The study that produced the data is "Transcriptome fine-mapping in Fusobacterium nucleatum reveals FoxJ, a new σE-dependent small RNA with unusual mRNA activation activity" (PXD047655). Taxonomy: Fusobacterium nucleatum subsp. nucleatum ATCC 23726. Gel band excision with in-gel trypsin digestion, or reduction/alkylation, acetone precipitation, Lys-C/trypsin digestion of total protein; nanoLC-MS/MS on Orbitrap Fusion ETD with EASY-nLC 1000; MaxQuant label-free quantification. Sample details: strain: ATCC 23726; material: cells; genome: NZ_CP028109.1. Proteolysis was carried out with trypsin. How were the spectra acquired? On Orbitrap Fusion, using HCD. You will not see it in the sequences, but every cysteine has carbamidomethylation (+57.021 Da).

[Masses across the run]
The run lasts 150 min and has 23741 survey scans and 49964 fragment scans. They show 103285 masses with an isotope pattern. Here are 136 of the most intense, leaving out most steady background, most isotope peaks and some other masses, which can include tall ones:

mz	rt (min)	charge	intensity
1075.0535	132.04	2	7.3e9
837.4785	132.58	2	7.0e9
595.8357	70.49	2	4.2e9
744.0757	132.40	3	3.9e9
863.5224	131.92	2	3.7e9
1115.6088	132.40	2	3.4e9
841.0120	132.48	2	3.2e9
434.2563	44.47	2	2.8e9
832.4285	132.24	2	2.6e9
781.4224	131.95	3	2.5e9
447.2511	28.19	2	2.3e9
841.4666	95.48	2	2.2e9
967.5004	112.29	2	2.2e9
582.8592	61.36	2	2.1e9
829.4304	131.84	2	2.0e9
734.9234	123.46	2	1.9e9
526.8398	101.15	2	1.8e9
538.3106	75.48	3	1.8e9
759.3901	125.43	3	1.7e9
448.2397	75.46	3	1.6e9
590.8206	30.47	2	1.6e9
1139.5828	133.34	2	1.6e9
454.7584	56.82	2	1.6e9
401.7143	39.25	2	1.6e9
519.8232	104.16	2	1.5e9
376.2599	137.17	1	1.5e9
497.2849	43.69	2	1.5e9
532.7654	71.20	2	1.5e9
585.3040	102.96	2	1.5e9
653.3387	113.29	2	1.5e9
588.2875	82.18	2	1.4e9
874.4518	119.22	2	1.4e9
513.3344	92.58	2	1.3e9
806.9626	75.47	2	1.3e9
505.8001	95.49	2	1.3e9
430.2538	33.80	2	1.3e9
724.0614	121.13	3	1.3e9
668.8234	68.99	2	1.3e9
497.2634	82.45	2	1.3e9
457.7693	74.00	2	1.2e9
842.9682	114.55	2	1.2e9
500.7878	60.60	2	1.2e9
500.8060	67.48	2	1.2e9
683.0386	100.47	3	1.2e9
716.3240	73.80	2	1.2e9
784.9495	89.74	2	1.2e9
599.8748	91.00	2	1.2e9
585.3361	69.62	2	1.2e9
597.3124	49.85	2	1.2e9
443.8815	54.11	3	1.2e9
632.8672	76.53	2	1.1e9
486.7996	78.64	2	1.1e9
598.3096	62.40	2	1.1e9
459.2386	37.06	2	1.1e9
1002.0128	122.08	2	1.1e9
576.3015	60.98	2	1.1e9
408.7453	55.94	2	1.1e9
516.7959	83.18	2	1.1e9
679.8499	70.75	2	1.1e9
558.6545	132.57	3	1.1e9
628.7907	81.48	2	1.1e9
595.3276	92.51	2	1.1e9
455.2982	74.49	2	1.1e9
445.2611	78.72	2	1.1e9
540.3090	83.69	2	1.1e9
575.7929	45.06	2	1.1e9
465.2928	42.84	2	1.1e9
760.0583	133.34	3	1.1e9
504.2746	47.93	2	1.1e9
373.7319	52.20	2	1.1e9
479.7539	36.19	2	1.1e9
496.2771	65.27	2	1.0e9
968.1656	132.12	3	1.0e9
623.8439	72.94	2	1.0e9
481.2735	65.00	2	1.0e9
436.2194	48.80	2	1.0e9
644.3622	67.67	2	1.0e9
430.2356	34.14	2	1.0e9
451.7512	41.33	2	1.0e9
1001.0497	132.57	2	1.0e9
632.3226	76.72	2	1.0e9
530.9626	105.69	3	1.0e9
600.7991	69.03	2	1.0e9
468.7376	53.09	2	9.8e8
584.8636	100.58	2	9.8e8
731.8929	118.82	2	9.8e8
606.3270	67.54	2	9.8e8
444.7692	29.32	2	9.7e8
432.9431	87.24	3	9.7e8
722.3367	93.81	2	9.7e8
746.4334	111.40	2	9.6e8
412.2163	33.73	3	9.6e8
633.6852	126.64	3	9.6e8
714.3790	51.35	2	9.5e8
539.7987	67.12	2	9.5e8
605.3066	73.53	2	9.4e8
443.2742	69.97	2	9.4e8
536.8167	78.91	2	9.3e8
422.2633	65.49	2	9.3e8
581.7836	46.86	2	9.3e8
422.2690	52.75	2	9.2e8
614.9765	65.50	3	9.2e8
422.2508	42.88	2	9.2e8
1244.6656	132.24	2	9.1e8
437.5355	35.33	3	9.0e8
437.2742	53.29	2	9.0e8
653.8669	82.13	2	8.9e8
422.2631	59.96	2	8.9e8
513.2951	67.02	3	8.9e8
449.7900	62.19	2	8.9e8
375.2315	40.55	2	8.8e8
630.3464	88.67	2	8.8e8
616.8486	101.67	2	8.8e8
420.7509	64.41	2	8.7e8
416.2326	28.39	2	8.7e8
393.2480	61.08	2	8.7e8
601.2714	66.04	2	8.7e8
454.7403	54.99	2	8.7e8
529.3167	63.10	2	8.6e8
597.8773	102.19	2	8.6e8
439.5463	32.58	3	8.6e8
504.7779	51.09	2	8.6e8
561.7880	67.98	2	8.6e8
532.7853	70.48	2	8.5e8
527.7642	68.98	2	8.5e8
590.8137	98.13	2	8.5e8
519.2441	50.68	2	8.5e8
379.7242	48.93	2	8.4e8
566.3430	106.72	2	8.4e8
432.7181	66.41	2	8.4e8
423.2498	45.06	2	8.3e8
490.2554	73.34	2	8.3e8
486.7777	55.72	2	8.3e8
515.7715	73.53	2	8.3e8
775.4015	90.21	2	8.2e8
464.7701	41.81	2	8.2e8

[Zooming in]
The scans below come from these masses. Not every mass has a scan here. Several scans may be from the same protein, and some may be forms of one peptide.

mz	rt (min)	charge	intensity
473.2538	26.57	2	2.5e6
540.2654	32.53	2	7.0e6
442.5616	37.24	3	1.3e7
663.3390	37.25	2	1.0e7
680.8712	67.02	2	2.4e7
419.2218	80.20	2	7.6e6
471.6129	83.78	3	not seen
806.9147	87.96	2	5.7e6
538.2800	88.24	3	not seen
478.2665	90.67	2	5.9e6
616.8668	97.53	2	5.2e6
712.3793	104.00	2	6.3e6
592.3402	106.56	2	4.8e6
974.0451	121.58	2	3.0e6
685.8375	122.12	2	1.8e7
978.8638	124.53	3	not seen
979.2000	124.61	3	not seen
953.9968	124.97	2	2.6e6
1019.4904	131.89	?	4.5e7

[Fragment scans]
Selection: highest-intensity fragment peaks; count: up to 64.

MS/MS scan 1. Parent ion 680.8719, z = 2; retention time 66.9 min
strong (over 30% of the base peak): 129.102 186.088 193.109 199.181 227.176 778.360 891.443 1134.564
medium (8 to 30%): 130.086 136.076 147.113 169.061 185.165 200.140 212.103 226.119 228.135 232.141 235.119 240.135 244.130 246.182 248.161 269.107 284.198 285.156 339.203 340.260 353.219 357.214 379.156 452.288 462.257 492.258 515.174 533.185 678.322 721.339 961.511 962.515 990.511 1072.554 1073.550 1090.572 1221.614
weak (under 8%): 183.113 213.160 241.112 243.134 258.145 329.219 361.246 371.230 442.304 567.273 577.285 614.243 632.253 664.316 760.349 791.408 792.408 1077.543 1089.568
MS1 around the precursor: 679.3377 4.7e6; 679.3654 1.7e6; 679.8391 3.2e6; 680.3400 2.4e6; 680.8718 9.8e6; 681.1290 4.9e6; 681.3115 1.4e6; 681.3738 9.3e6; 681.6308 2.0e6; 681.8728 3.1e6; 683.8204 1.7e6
Fragment ions: 147.113 (y1 +K), 246.182 (y2 +V), 462.257 (y4 +SE), 577.285 (y5 +D), 664.316 (y6 +S), 721.339 (y7 +G), 778.360 (y8 +G), 891.443 (y9 +I), 990.511 (y10 +V), 1077.543 (y11 +S), 1134.564 (y12 +G), 227.176 (b2 +LI), 284.198 (b3 +G), 371.230 (b4 +S), 129.102 (y1-H2O), 130.086 (y1-NH3), 357.214 (y3-H2O), 760.349 (y8-H2O), 353.219 (b4-H2O), 452.288 (b5-H2O), 199.181 (a2), 185.165 (int. VI-CO), 213.160 (int. VI), 226.119 (int. GSV-H2O), 228.135 (int. IGG), 240.135 (int. IGS-H2O), 244.130 (int. GSV), 258.145 (int. IGS)
Likeliest peptide: LIGSVIGGSDSEVK
Estimated probability: 50%
Could also be: IIGSVIGGSDSEVK - 50%
Further peaks fit a co-eluting peptide: HMQGLLPYGEGR, charge 2, m/z 679.34; its peaks: 232.141 (y2), 269.107 (b2), 567.273 (b5), 678.322 (y6), 791.408 (y7), 961.511 (y9), 1089.568 (y10)

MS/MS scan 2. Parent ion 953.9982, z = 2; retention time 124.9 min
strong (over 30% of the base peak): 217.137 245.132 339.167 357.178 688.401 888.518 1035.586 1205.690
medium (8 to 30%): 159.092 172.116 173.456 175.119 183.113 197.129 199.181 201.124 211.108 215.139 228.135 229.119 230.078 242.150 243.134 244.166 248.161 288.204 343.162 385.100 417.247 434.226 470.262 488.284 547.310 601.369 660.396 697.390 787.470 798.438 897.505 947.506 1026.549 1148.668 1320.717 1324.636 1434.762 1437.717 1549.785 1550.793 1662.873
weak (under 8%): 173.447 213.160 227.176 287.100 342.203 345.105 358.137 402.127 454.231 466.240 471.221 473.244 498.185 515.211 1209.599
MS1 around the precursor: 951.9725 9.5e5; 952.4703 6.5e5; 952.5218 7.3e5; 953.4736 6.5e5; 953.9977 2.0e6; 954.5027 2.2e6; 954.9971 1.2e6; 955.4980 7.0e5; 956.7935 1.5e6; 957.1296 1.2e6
Fragment ions: 175.119 (y1 +R), 288.204 (y2 +L), 417.247 (y3 +E), 488.284 (y4 +A), 601.369 (y5 +L), 688.401 (y6 +S), 787.470 (y7 +V), 888.518 (y8 +T), 1035.586 (y9 +F), 1148.668 (y10 +I), 1205.690 (y11 +G), 1320.717 (y12 +D), 1434.762 (y13 +N), 1549.785 (y14 +D), 1662.873 (y15 +I), 245.132 (b2 +ML), 473.244 (b4 +ID), 217.137 (a2), 183.113 (int. TV-H2O), 199.181 (int. LI-CO), 201.124 (int. TV), 215.139 (int. EL-CO), 227.176 (int. LI), 229.119 (int. ID), 230.078 (int. DN), 243.134 (int. EL), 287.100 (int. NDG), 342.203 (int. LID), 343.162 (int. IDN), 345.105 (int. DND), 402.127 (int. DNDG), 1550.793 (y14 iso1)
Likeliest peptide: MLIDNDGIFTVSLAELR
Estimated probability: 99%

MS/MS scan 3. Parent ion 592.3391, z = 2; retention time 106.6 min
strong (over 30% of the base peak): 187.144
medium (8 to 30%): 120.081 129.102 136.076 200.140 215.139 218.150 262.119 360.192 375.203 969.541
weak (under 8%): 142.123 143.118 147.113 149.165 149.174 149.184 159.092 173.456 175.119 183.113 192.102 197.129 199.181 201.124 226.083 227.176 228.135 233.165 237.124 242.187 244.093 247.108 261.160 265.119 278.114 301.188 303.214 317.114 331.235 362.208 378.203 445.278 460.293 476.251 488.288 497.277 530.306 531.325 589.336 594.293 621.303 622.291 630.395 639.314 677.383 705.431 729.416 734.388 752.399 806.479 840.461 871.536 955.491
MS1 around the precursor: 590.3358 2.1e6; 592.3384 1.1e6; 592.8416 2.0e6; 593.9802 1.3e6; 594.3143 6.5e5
Fragment ions: 218.150 (y2 +KA), 331.235 (y3 +I), 445.278 (y4 +N), 705.431 (y6 +LF), 806.479 (y7 +T), 969.541 (y8 +Y), 215.139 (b2 +TI), 378.203 (b3 +Y), 200.140 (y2-H2O), 201.124 (y2-NH3), 197.129 (b2-H2O), 360.192 (b3-H2O), 187.144 (a2), 228.135 (int. NI), 233.165 (int. LF-CO), 237.124 (int. YT-CO), 242.187 (int. IK), 247.108 (int. YT-H2O), 261.160 (int. LF), 262.119 (int. FN), 265.119 (int. YT), 362.208 (int. TLF), 375.203 (int. LFN), 476.251 (int. TLFN), 488.288 (int. LFNI), 120.081 (imm(F)), 136.076 (imm(Y))
Likeliest peptide: TIYTLFNIKA
Estimated probability: 99%

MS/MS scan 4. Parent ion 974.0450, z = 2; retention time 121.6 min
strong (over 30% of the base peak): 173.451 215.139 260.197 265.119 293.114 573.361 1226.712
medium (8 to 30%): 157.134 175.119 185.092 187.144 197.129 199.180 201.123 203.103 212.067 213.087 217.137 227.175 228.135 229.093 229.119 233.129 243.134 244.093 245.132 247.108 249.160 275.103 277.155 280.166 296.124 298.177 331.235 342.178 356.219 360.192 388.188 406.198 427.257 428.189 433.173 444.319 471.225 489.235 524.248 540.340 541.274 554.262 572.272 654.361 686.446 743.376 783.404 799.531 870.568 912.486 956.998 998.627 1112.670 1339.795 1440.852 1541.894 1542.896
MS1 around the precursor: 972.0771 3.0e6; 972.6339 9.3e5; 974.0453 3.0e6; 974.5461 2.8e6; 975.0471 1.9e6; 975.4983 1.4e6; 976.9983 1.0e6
Fragment ions: 260.197 (y2 +LK), 331.235 (y3 +A), 444.319 (y4 +L), 573.361 (y5 +E), 686.446 (y6 +L), 799.531 (y7 +L), 870.568 (y8 +A), 998.627 (y9 +Q), 1112.670 (y10 +N), 1226.712 (y11 +N), 1339.795 (y12 +L), 1440.852 (y13 +T), 1541.894 (y14 +T), 293.114 (b2 +EY), 406.198 (b3 +L), 275.103 (b2-H2O), 388.188 (b3-H2O), 489.235 (b4-H2O), 265.119 (a2), 185.092 (int. TT-H2O), 187.144 (int. LT-CO), 197.129 (int. LT-H2O), 199.180 (int. LL-CO), 203.103 (int. TT), 215.139 (int. LT), 227.175 (int. LL), 228.135 (int. LN), 229.093 (int. NN), 243.134 (int. LE), 249.160 (int. YL-CO), 277.155 (int. YL), 342.178 (int. LNN), 356.219 (int. LLE), 427.257 (int. ALLE), 428.189 (int. NNQA), 1542.896 (y14 iso1)
Likeliest peptide: EYLTTLNNQALLELALK
Estimated probability: 99%

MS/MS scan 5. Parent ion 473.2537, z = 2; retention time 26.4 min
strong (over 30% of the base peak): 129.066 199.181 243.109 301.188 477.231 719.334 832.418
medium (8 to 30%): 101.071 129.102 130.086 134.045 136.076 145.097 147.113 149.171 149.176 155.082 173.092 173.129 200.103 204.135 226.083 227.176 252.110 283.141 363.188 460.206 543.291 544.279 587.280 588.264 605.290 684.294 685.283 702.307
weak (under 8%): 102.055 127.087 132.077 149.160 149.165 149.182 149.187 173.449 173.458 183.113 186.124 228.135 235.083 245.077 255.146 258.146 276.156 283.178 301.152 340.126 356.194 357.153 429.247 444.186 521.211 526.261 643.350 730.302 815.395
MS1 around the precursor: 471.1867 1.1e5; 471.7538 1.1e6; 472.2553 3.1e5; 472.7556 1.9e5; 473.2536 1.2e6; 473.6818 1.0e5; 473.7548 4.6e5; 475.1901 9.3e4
Fragment ions: 147.113 (y1 +K), 276.156 (y2 +E), 363.188 (y3 +S), 477.231 (y4 +N), 605.290 (y5 +Q), 719.334 (y6 +N), 832.418 (y7 +L), 227.176 (b2 +IL), 129.102 (y1-H2O), 130.086 (y1-NH3), 258.146 (y2-H2O), 460.206 (y4-NH3), 587.280 (y5-H2O), 588.264 (y5-NH3), 702.307 (y6-NH3), 815.395 (y7-NH3), 199.181 (a2), 228.135 (int. LN), 243.109 (int. NQ), 356.194 (int. LNQ), 357.153 (int. NQN), 444.186 (int. NQNS), 101.071 (imm(Q)), 102.055 (imm(E))
Likeliest peptide: ILNQNSEK
Estimated probability: 99%
Further peaks fit a co-eluting peptide: GAATVNGAPGK, charge 2, m/z 471.75; its peaks: 129.066 (b2), 200.103 (b3), 204.135 (y2), 301.152 (b4), 301.188 (y3), 429.247 (y5), 543.291 (y6)

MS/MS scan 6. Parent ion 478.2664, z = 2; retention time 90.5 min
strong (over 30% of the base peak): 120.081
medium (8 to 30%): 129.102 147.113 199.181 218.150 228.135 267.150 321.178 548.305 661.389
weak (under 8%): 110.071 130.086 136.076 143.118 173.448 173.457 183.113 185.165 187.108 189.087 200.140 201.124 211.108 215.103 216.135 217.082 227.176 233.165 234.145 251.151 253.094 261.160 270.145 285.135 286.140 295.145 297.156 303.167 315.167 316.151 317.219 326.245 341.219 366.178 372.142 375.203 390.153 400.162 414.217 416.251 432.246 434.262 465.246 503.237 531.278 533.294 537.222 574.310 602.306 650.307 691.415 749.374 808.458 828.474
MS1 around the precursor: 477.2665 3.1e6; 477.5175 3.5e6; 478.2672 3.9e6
Fragment ions: 147.113 (y1 +K), 234.145 (y2 +S), 321.178 (y3 +S), 434.262 (y4 +L), 548.305 (y5 +N), 661.389 (y6 +L), 808.458 (y7 +F), 295.145 (b2 +FF), 129.102 (y1-H2O), 130.086 (y1-NH3), 216.135 (y2-H2O), 303.167 (y3-H2O), 416.251 (y4-H2O), 531.278 (y5-NH3), 267.150 (a2), 183.113 (int. LS-H2O), 200.140 (int. LN-CO), 201.124 (int. LS), 228.135 (int. LN), 233.165 (int. FL-CO), 261.160 (int. FL), 297.156 (int. NLS-H2O), 315.167 (int. NLS), 341.219 (int. LNL), 375.203 (int. FLN), 120.081 (imm(F))
Likeliest peptide: FFLNLSSK
Estimated probability: 99%

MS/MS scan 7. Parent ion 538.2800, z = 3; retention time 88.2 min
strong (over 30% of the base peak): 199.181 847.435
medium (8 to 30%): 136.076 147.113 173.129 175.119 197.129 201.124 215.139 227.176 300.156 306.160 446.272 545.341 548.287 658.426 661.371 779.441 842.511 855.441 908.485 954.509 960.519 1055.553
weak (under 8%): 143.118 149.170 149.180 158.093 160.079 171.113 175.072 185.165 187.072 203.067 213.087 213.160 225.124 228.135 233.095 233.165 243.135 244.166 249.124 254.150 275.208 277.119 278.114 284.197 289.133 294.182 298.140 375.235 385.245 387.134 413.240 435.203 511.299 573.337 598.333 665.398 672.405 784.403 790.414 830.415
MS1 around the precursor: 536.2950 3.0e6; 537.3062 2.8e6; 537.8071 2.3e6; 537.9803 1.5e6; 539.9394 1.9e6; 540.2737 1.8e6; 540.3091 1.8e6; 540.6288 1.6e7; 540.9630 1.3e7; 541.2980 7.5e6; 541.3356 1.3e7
Fragment ions: 147.113 (y1 +K), 275.208 (y2 +K), 665.398 (y5 +YNL), 779.441 (y6 +N), 908.485 (y7 +E), 1055.553 (y8 +F), 243.135 (b2 +EL), 225.124 (b2-H2O), 215.139 (a2), 136.076 (imm(Y))
Likeliest peptide: ELDSLFENYNLKK
Estimated probability: 90%
Further peaks fit a co-eluting peptide: LIGEIIEMR, charge 2, m/z 537.31; its peaks: 175.119 (y1), 227.176 (b2), 284.197 (b3), 306.160 (y2), 413.240 (b4), 435.203 (y3), 548.287 (y4), 661.371 (y5), 790.414 (y6), 847.435 (y7), 960.519 (y8)

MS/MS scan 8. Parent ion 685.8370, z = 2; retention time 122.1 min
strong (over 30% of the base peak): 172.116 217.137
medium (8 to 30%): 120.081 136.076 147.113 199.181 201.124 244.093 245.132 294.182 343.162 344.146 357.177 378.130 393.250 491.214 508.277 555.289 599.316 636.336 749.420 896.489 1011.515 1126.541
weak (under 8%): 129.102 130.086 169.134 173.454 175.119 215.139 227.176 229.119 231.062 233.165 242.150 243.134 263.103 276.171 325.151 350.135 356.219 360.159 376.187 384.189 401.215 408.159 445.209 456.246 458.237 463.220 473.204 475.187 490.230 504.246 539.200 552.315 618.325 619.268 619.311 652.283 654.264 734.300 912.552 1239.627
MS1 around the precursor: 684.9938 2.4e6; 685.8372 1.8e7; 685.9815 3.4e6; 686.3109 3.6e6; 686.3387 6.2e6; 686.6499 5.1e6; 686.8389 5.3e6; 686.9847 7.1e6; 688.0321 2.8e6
Fragment ions: 147.113 (y1 +K), 294.182 (y2 +F), 393.250 (y3 +V), 508.277 (y4 +D), 636.336 (y5 +Q), 749.420 (y6 +I), 896.489 (y7 +F), 1011.515 (y8 +D), 1126.541 (y9 +D), 1239.627 (y10 +L), 245.132 (b2 +ML), 360.159 (b3 +D), 475.187 (b4 +D), 129.102 (y1-H2O), 130.086 (y1-NH3), 276.171 (y2-H2O), 618.325 (y5-H2O), 619.311 (y5-NH3), 217.137 (a2), 201.124 (int. LD-CO), 229.119 (int. LD), 231.062 (int. DD), 242.150 (int. IQ), 244.093 (int. QD), 263.103 (int. DF), 343.162 (int. QDV), 344.146 (int. LDD), 357.177 (int. IQD), 376.187 (int. DFI), 378.130 (int. DDF), 456.246 (int. IQDV), 490.230 (int. QDVF), 491.214 (int. LDDF), 504.246 (int. DFIQ), 120.081 (imm(F))
Likeliest peptide: MLDDFIQDVFK
Estimated probability: 99%

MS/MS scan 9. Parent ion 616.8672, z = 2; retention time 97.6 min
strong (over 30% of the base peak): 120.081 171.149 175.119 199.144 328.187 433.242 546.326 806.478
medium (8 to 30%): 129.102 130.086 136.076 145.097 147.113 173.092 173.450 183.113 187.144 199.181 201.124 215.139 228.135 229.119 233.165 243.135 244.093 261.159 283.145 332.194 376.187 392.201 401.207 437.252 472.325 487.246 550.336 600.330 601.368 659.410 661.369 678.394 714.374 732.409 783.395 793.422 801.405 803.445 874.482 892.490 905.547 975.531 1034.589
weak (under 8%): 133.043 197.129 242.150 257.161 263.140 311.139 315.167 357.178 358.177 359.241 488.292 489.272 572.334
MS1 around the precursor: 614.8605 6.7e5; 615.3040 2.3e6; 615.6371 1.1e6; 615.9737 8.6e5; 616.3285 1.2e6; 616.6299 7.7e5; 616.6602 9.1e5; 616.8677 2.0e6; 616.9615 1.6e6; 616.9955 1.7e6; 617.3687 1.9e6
Fragment ions: 147.113 (y1 +K), 332.194 (y3 +GQ), 433.242 (y4 +T), 546.326 (y5 +L), 659.410 (y6 +L), 806.478 (y7 +F), 905.547 (y8 +V), 1034.589 (y9 +E), 199.144 (b2 +VV), 328.187 (b3 +E), 129.102 (y1-H2O), 130.086 (y1-NH3), 257.161 (y2-H2O), 315.167 (y3-NH3), 171.149 (a2), 187.144 (int. LT-CO), 197.129 (int. LT-H2O), 201.124 (int. VE-CO), 215.139 (int. LT), 229.119 (int. VE), 233.165 (int. FL-CO), 261.159 (int. FL), 358.177 (int. EVF-H2O), 376.187 (int. EVF), 489.272 (int. EVFL), 120.081 (imm(F))
Likeliest peptide: VVEVFLLTGQK
Estimated probability: 99%
Further peaks fit a co-eluting peptide: RAVCLNSATAAMELALR, charge 3, m/z 616.33; its peaks: 175.119 (y1), 359.241 (y3), 472.325 (y4), 487.246 (b4), 600.330 (b5), 601.368 (y5), 714.374 (b6), 732.409 (y6), 801.405 (b7), 803.445 (y7), 874.482 (y8), 975.531 (y9)

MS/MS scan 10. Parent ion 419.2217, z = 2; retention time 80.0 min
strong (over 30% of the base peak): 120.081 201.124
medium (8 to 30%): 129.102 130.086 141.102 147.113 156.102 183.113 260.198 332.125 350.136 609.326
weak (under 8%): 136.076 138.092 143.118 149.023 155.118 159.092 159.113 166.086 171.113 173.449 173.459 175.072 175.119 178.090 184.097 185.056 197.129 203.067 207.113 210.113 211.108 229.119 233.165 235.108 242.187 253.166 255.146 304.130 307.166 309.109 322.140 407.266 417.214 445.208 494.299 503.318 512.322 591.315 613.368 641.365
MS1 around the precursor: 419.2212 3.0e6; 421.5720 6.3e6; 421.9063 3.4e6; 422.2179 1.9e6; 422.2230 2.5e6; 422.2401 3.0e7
Fragment ions: 147.113 (y1 +K), 260.198 (y2 +I), 407.266 (y3 +F), 494.299 (y4 +S), 609.326 (y5 +D), 229.119 (b2 +DL), 129.102 (y1-H2O), 130.086 (y1-NH3), 242.187 (y2-H2O), 591.315 (y5-H2O), 211.108 (b2-H2O), 201.124 (a2), 175.072 (int. DS-CO), 185.056 (int. DS-H2O), 203.067 (int. DS), 207.113 (int. SF-CO), 235.108 (int. SF), 332.125 (int. DSF-H2O), 350.136 (int. DSF), 120.081 (imm(F))
Likeliest peptide: DLDSFIK
Estimated probability: 99%

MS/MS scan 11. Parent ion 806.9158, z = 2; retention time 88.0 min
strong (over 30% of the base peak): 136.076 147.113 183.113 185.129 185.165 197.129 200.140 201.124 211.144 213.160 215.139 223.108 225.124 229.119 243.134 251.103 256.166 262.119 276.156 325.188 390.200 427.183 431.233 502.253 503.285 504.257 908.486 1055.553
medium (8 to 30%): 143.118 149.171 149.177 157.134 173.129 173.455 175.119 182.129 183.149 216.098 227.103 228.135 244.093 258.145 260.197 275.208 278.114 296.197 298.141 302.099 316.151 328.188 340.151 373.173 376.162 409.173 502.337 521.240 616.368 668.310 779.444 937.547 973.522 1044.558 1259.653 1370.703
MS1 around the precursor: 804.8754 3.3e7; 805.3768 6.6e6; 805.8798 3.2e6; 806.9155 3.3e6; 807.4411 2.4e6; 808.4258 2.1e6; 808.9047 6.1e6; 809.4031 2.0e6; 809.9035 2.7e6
Same neutral mass as scan 7, at another charge and at about the same time. Recurring here: scan 7's b2, y1, y2, y6, y7 and y8.
Fragment ions: 147.113 (y1 +K), 275.208 (y2 +K), 502.337 (y4 +NL), 779.444 (y6 +NY), 908.486 (y7 +E), 1055.553 (y8 +F), 1370.703 (y11 +DSL), 243.134 (b2 +EL), 225.124 (b2-H2O), 340.151 (b3-H2O), 427.183 (b4-H2O), 215.139 (a2), 298.141 (int. LDS-H2O), 316.151 (int. LDS), 136.076 (imm(Y))
Likeliest peptide: ELDSLFENYNLKK
Estimated probability: 99%

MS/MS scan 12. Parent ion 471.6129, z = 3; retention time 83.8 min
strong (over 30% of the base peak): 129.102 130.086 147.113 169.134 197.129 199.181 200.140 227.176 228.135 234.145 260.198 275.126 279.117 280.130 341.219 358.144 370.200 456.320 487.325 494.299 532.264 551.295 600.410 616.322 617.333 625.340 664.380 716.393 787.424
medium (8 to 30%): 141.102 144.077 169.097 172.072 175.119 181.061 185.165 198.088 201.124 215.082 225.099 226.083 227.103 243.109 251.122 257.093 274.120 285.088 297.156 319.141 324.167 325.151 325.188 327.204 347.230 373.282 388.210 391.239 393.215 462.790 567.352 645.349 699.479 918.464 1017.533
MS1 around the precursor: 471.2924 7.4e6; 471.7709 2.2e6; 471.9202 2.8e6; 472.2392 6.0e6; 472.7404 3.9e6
Fragment ions: 147.113 (y1 +K), 260.198 (y2 +L), 456.320 (y4 +PV), 275.126 (b2 +HH), 388.210 (b3 +L), 616.322 (b5 +ID), 129.102 (y1-H2O), 130.086 (y1-NH3), 567.352 (y5-H2O), 370.200 (b3-H2O)
Likeliest peptide: HHLIDIVEPVLK
Estimated probability: 99%
Further peaks fit a co-eluting peptide: APVQVMAALGHYR, charge 3, m/z 471.59; its peaks: 169.097 (b2), 175.119 (y1), 532.264 (y4), 645.349 (y5), 787.424 (y7), 918.464 (y8), 1017.533 (y9)

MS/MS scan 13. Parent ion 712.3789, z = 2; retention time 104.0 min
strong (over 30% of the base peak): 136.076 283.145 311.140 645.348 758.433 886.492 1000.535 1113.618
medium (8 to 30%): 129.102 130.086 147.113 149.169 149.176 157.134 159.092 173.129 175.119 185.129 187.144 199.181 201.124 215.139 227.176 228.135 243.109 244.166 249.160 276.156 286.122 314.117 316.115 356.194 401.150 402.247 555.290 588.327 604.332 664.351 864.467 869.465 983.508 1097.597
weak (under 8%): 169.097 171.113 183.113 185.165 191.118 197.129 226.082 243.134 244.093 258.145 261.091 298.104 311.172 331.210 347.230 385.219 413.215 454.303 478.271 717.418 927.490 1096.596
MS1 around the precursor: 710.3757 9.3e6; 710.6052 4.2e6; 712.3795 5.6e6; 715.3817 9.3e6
Fragment ions: 175.119 (y1 +R), 331.210 (y3 +GV), 402.247 (y4 +A), 588.327 (y5 +W), 645.348 (y6 +G), 758.433 (y7 +I), 886.492 (y8 +Q), 1000.535 (y9 +N), 1113.618 (y10 +L), 311.140 (b2 +FY), 385.219 (y4-NH3), 869.465 (y8-NH3), 983.508 (y9-NH3), 1096.596 (y10-NH3), 283.145 (a2), 171.113 (int. IG), 228.135 (int. LN), 243.109 (int. NQ), 356.194 (int. LNQ), 413.215 (int. NQIG), 136.076 (imm(Y)), 159.092 (imm(W)), 1097.597 (y10-NH3 iso1)
Likeliest peptide: FYLNQIGWAGVR
Estimated probability: 99%

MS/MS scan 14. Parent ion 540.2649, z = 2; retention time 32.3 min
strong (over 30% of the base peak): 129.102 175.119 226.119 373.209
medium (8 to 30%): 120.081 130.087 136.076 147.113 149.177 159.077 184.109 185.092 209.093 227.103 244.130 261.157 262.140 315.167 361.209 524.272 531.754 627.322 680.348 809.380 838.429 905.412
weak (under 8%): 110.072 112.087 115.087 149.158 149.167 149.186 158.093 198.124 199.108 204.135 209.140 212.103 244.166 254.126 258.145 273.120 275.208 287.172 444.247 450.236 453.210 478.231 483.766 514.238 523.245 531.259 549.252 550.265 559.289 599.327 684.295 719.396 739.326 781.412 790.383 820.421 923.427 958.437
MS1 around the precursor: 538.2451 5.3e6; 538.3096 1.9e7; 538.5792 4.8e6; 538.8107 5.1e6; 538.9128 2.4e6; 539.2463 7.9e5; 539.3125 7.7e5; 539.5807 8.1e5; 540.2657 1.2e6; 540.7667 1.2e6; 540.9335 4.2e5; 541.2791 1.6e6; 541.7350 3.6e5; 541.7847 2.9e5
Fragment ions: 175.119 (y1 +R), 453.210 (y3 +YD), 809.380 (y6 +ENL), 514.238 (b4), 627.322 (b5 +L), 790.383 (b6 +Y), 905.412 (b7 +D), 158.093 (y1-NH3), 273.120 (y2-NH3), 254.126 (b2-NH3), 599.327 (a5), 531.259 (parent-H2O^2), 531.754 (parent-NH3^2), 112.087 (imm(R-NH3)), 136.076 (imm(Y))
Likeliest peptide: NRENLYDR
Estimated probability: 99%

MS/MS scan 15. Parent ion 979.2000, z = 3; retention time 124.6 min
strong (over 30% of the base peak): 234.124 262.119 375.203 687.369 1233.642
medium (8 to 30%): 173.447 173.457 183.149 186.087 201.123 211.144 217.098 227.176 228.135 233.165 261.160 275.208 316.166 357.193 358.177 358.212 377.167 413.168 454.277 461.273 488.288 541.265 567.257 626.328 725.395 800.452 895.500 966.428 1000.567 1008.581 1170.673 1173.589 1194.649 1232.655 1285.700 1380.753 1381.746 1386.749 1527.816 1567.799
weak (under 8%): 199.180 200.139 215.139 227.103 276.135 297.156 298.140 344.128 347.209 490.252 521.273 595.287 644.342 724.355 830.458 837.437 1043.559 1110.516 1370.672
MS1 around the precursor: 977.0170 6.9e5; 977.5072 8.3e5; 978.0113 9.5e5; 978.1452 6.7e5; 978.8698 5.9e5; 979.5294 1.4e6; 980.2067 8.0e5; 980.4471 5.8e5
Fragment ions: 275.208 (y2 +KK), 461.273 (y4 +AD), 687.369 (y6 +PE), 800.452 (y7 +L), 1000.567 (y9 +SI), 1170.673 (y11 +GL), 1285.700 (y12 +N(deam)), 1386.749 (y13 +T), 262.119 (b2 +NF), 375.203 (b3 +L), 488.288 (b4 +L), 357.193 (b3-H2O), 358.177 (b3-NH3), 234.124 (a2), 347.209 (a3), 183.149 (int. LP-CO), 199.180 (int. LL-CO), 200.139 (int. LN-CO), 201.123 (int. VT), 211.144 (int. LP), 227.103 (int. PE), 227.176 (int. LL), 228.135 (int. LN), 233.165 (int. FL-CO), 261.160 (int. FL), 298.140 (int. PEA), 413.168 (int. PEAD), 541.265 (int. PEADK)
Likeliest peptide: NFLLVGGTGLYLNSVTN(deam)GLSILPEADKK with an M+1 precursor
Estimated probability: 90%

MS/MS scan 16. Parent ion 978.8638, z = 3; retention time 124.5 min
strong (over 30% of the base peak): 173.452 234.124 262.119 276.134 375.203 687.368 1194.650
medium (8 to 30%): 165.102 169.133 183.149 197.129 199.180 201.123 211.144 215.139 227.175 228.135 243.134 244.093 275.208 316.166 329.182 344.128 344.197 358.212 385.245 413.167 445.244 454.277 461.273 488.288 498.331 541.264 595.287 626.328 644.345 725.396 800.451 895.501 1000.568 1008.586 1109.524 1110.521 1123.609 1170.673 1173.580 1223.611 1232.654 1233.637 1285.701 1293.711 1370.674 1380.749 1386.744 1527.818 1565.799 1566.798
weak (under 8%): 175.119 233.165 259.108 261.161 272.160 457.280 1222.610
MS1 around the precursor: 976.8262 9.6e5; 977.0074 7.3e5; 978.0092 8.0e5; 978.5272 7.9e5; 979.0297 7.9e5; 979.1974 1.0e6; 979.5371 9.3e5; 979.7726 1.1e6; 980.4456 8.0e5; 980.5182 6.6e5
Fragment ions: 275.208 (y2 +KK), 461.273 (y4 +AD), 687.368 (y6 +PE), 800.451 (y7 +L), 1000.568 (y9 +SI), 1170.673 (y11 +GL), 1285.701 (y12 +N(deam)), 1386.744 (y13 +T), 262.119 (b2 +NF), 375.203 (b3 +L), 488.288 (b4 +L), 234.124 (a2), 272.160 (int. TGL), 329.182 (int. GTGL), 413.167 (int. PEAD), 541.264 (int. PEADK)
Likeliest peptide: NFLLVGGTGLYLNSVTN(deam)GLSILPEADKK
Estimated probability: 80%
Could also be: NFLLVGGTGLYINSVTN(deam)GLSILPEADKK - 10%

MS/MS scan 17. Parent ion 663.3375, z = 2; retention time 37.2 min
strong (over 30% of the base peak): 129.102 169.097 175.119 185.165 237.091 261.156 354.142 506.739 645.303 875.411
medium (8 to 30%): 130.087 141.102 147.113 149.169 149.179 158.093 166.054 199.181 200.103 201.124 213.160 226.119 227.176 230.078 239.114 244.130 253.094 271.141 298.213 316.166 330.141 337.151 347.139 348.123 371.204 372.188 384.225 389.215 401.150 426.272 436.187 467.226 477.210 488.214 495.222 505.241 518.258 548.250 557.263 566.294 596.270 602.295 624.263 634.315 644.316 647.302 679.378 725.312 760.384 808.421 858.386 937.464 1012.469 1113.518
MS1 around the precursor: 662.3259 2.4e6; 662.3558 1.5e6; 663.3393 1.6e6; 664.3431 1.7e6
Fragment ions: 147.113 (y1 +K), 261.156 (y2 +N), 389.215 (y3 +Q), 518.258 (y4 +E), 647.302 (y5 +E), 760.384 (y6 +I), 875.411 (y7 +D), 1012.469 (y8 +H), 506.739 (y8^2), 1113.518 (y9 +T), 557.263 (y9^2), 213.160 (b2 +VL), 566.294 (b5 +THD), 679.378 (b6 +I), 808.421 (b7 +E), 937.464 (b8 +E), 129.102 (y1-H2O), 130.087 (y1-NH3), 244.130 (y2-NH3), 371.204 (y3-H2O), 372.188 (y3-NH3), 858.386 (y7-NH3), 185.165 (a2), 354.142 (int. THD), 467.226 (int. LTHD), 495.222 (int. HDIE)
Likeliest peptide: VLTHDIEEQNK
Estimated probability: 99%

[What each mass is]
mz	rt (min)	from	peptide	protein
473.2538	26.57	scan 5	ILNQNSEK	miaA
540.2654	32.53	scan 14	NRENLYDR	miaA
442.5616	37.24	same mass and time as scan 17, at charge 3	VLTHDIEEQNK	Hydrolase, alpha/beta domain protein (D5RBR0)
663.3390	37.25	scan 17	VLTHDIEEQNK	Hydrolase, alpha/beta domain protein (D5RBR0)
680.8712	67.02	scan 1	LIGSVIGGSDSEVK (I or L uncertain)	Lipoprotein (D5RCV2)
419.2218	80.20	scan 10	DLDSFIK	Hydrolase, alpha/beta domain protein (D5RBR0)
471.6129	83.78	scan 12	HHLIDIVEPVLK	miaA
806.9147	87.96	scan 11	ELDSLFENYNLKK	Hydrolase, alpha/beta domain protein (D5RBR0)
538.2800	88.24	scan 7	ELDSLFENYNLKK	Hydrolase, alpha/beta domain protein (D5RBR0)
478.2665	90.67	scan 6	FFLNLSSK	Hydrolase, alpha/beta domain protein (D5RBR0)
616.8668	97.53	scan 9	VVEVFLLTGQK	miaA
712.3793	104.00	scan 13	FYLNQIGWAGVR	Hydrolase, alpha/beta domain protein (D5RBR0)
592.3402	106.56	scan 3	TIYTLFNIKA	miaA
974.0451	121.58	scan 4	EYLTTLNNQALLELALK	miaA
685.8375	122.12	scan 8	MLDDFIQDVFK	Hydrolase, alpha/beta domain protein (D5RBR0)
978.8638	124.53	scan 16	NFLLVGGTGLYLNSVTN(deam)GLSILPEADKK (I or L uncertain)	miaA
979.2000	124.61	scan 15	NFLLVGGTGLYLNSVTN(deam)GLSILPEADKK with an M+1 precursor	miaA
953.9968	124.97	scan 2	MLIDNDGIFTVSLAELR	Hydrolase, alpha/beta domain protein (D5RBR0)
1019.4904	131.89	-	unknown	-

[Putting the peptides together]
- Scans 2, 6, 7, 8, 10, 11, 13 and 17: 7 peptides of Hydrolase, alpha/beta domain protein (HMPREF0397_0645, D5RBR0). These scans cover residues 80-86, 165-175, 231-238, 264-274, 360-371, 535-547 and 550-566 of its 566 residues.
- Scans 3, 4, 5, 9, 12, 14, 15 and 16: 7 peptides of tRNA dimethylallyltransferase (miaA, Q8R5Z6). These scans cover residues 62-73, 86-121, 124-140, 160-170, 194-201 and 294-303 of its 303 residues.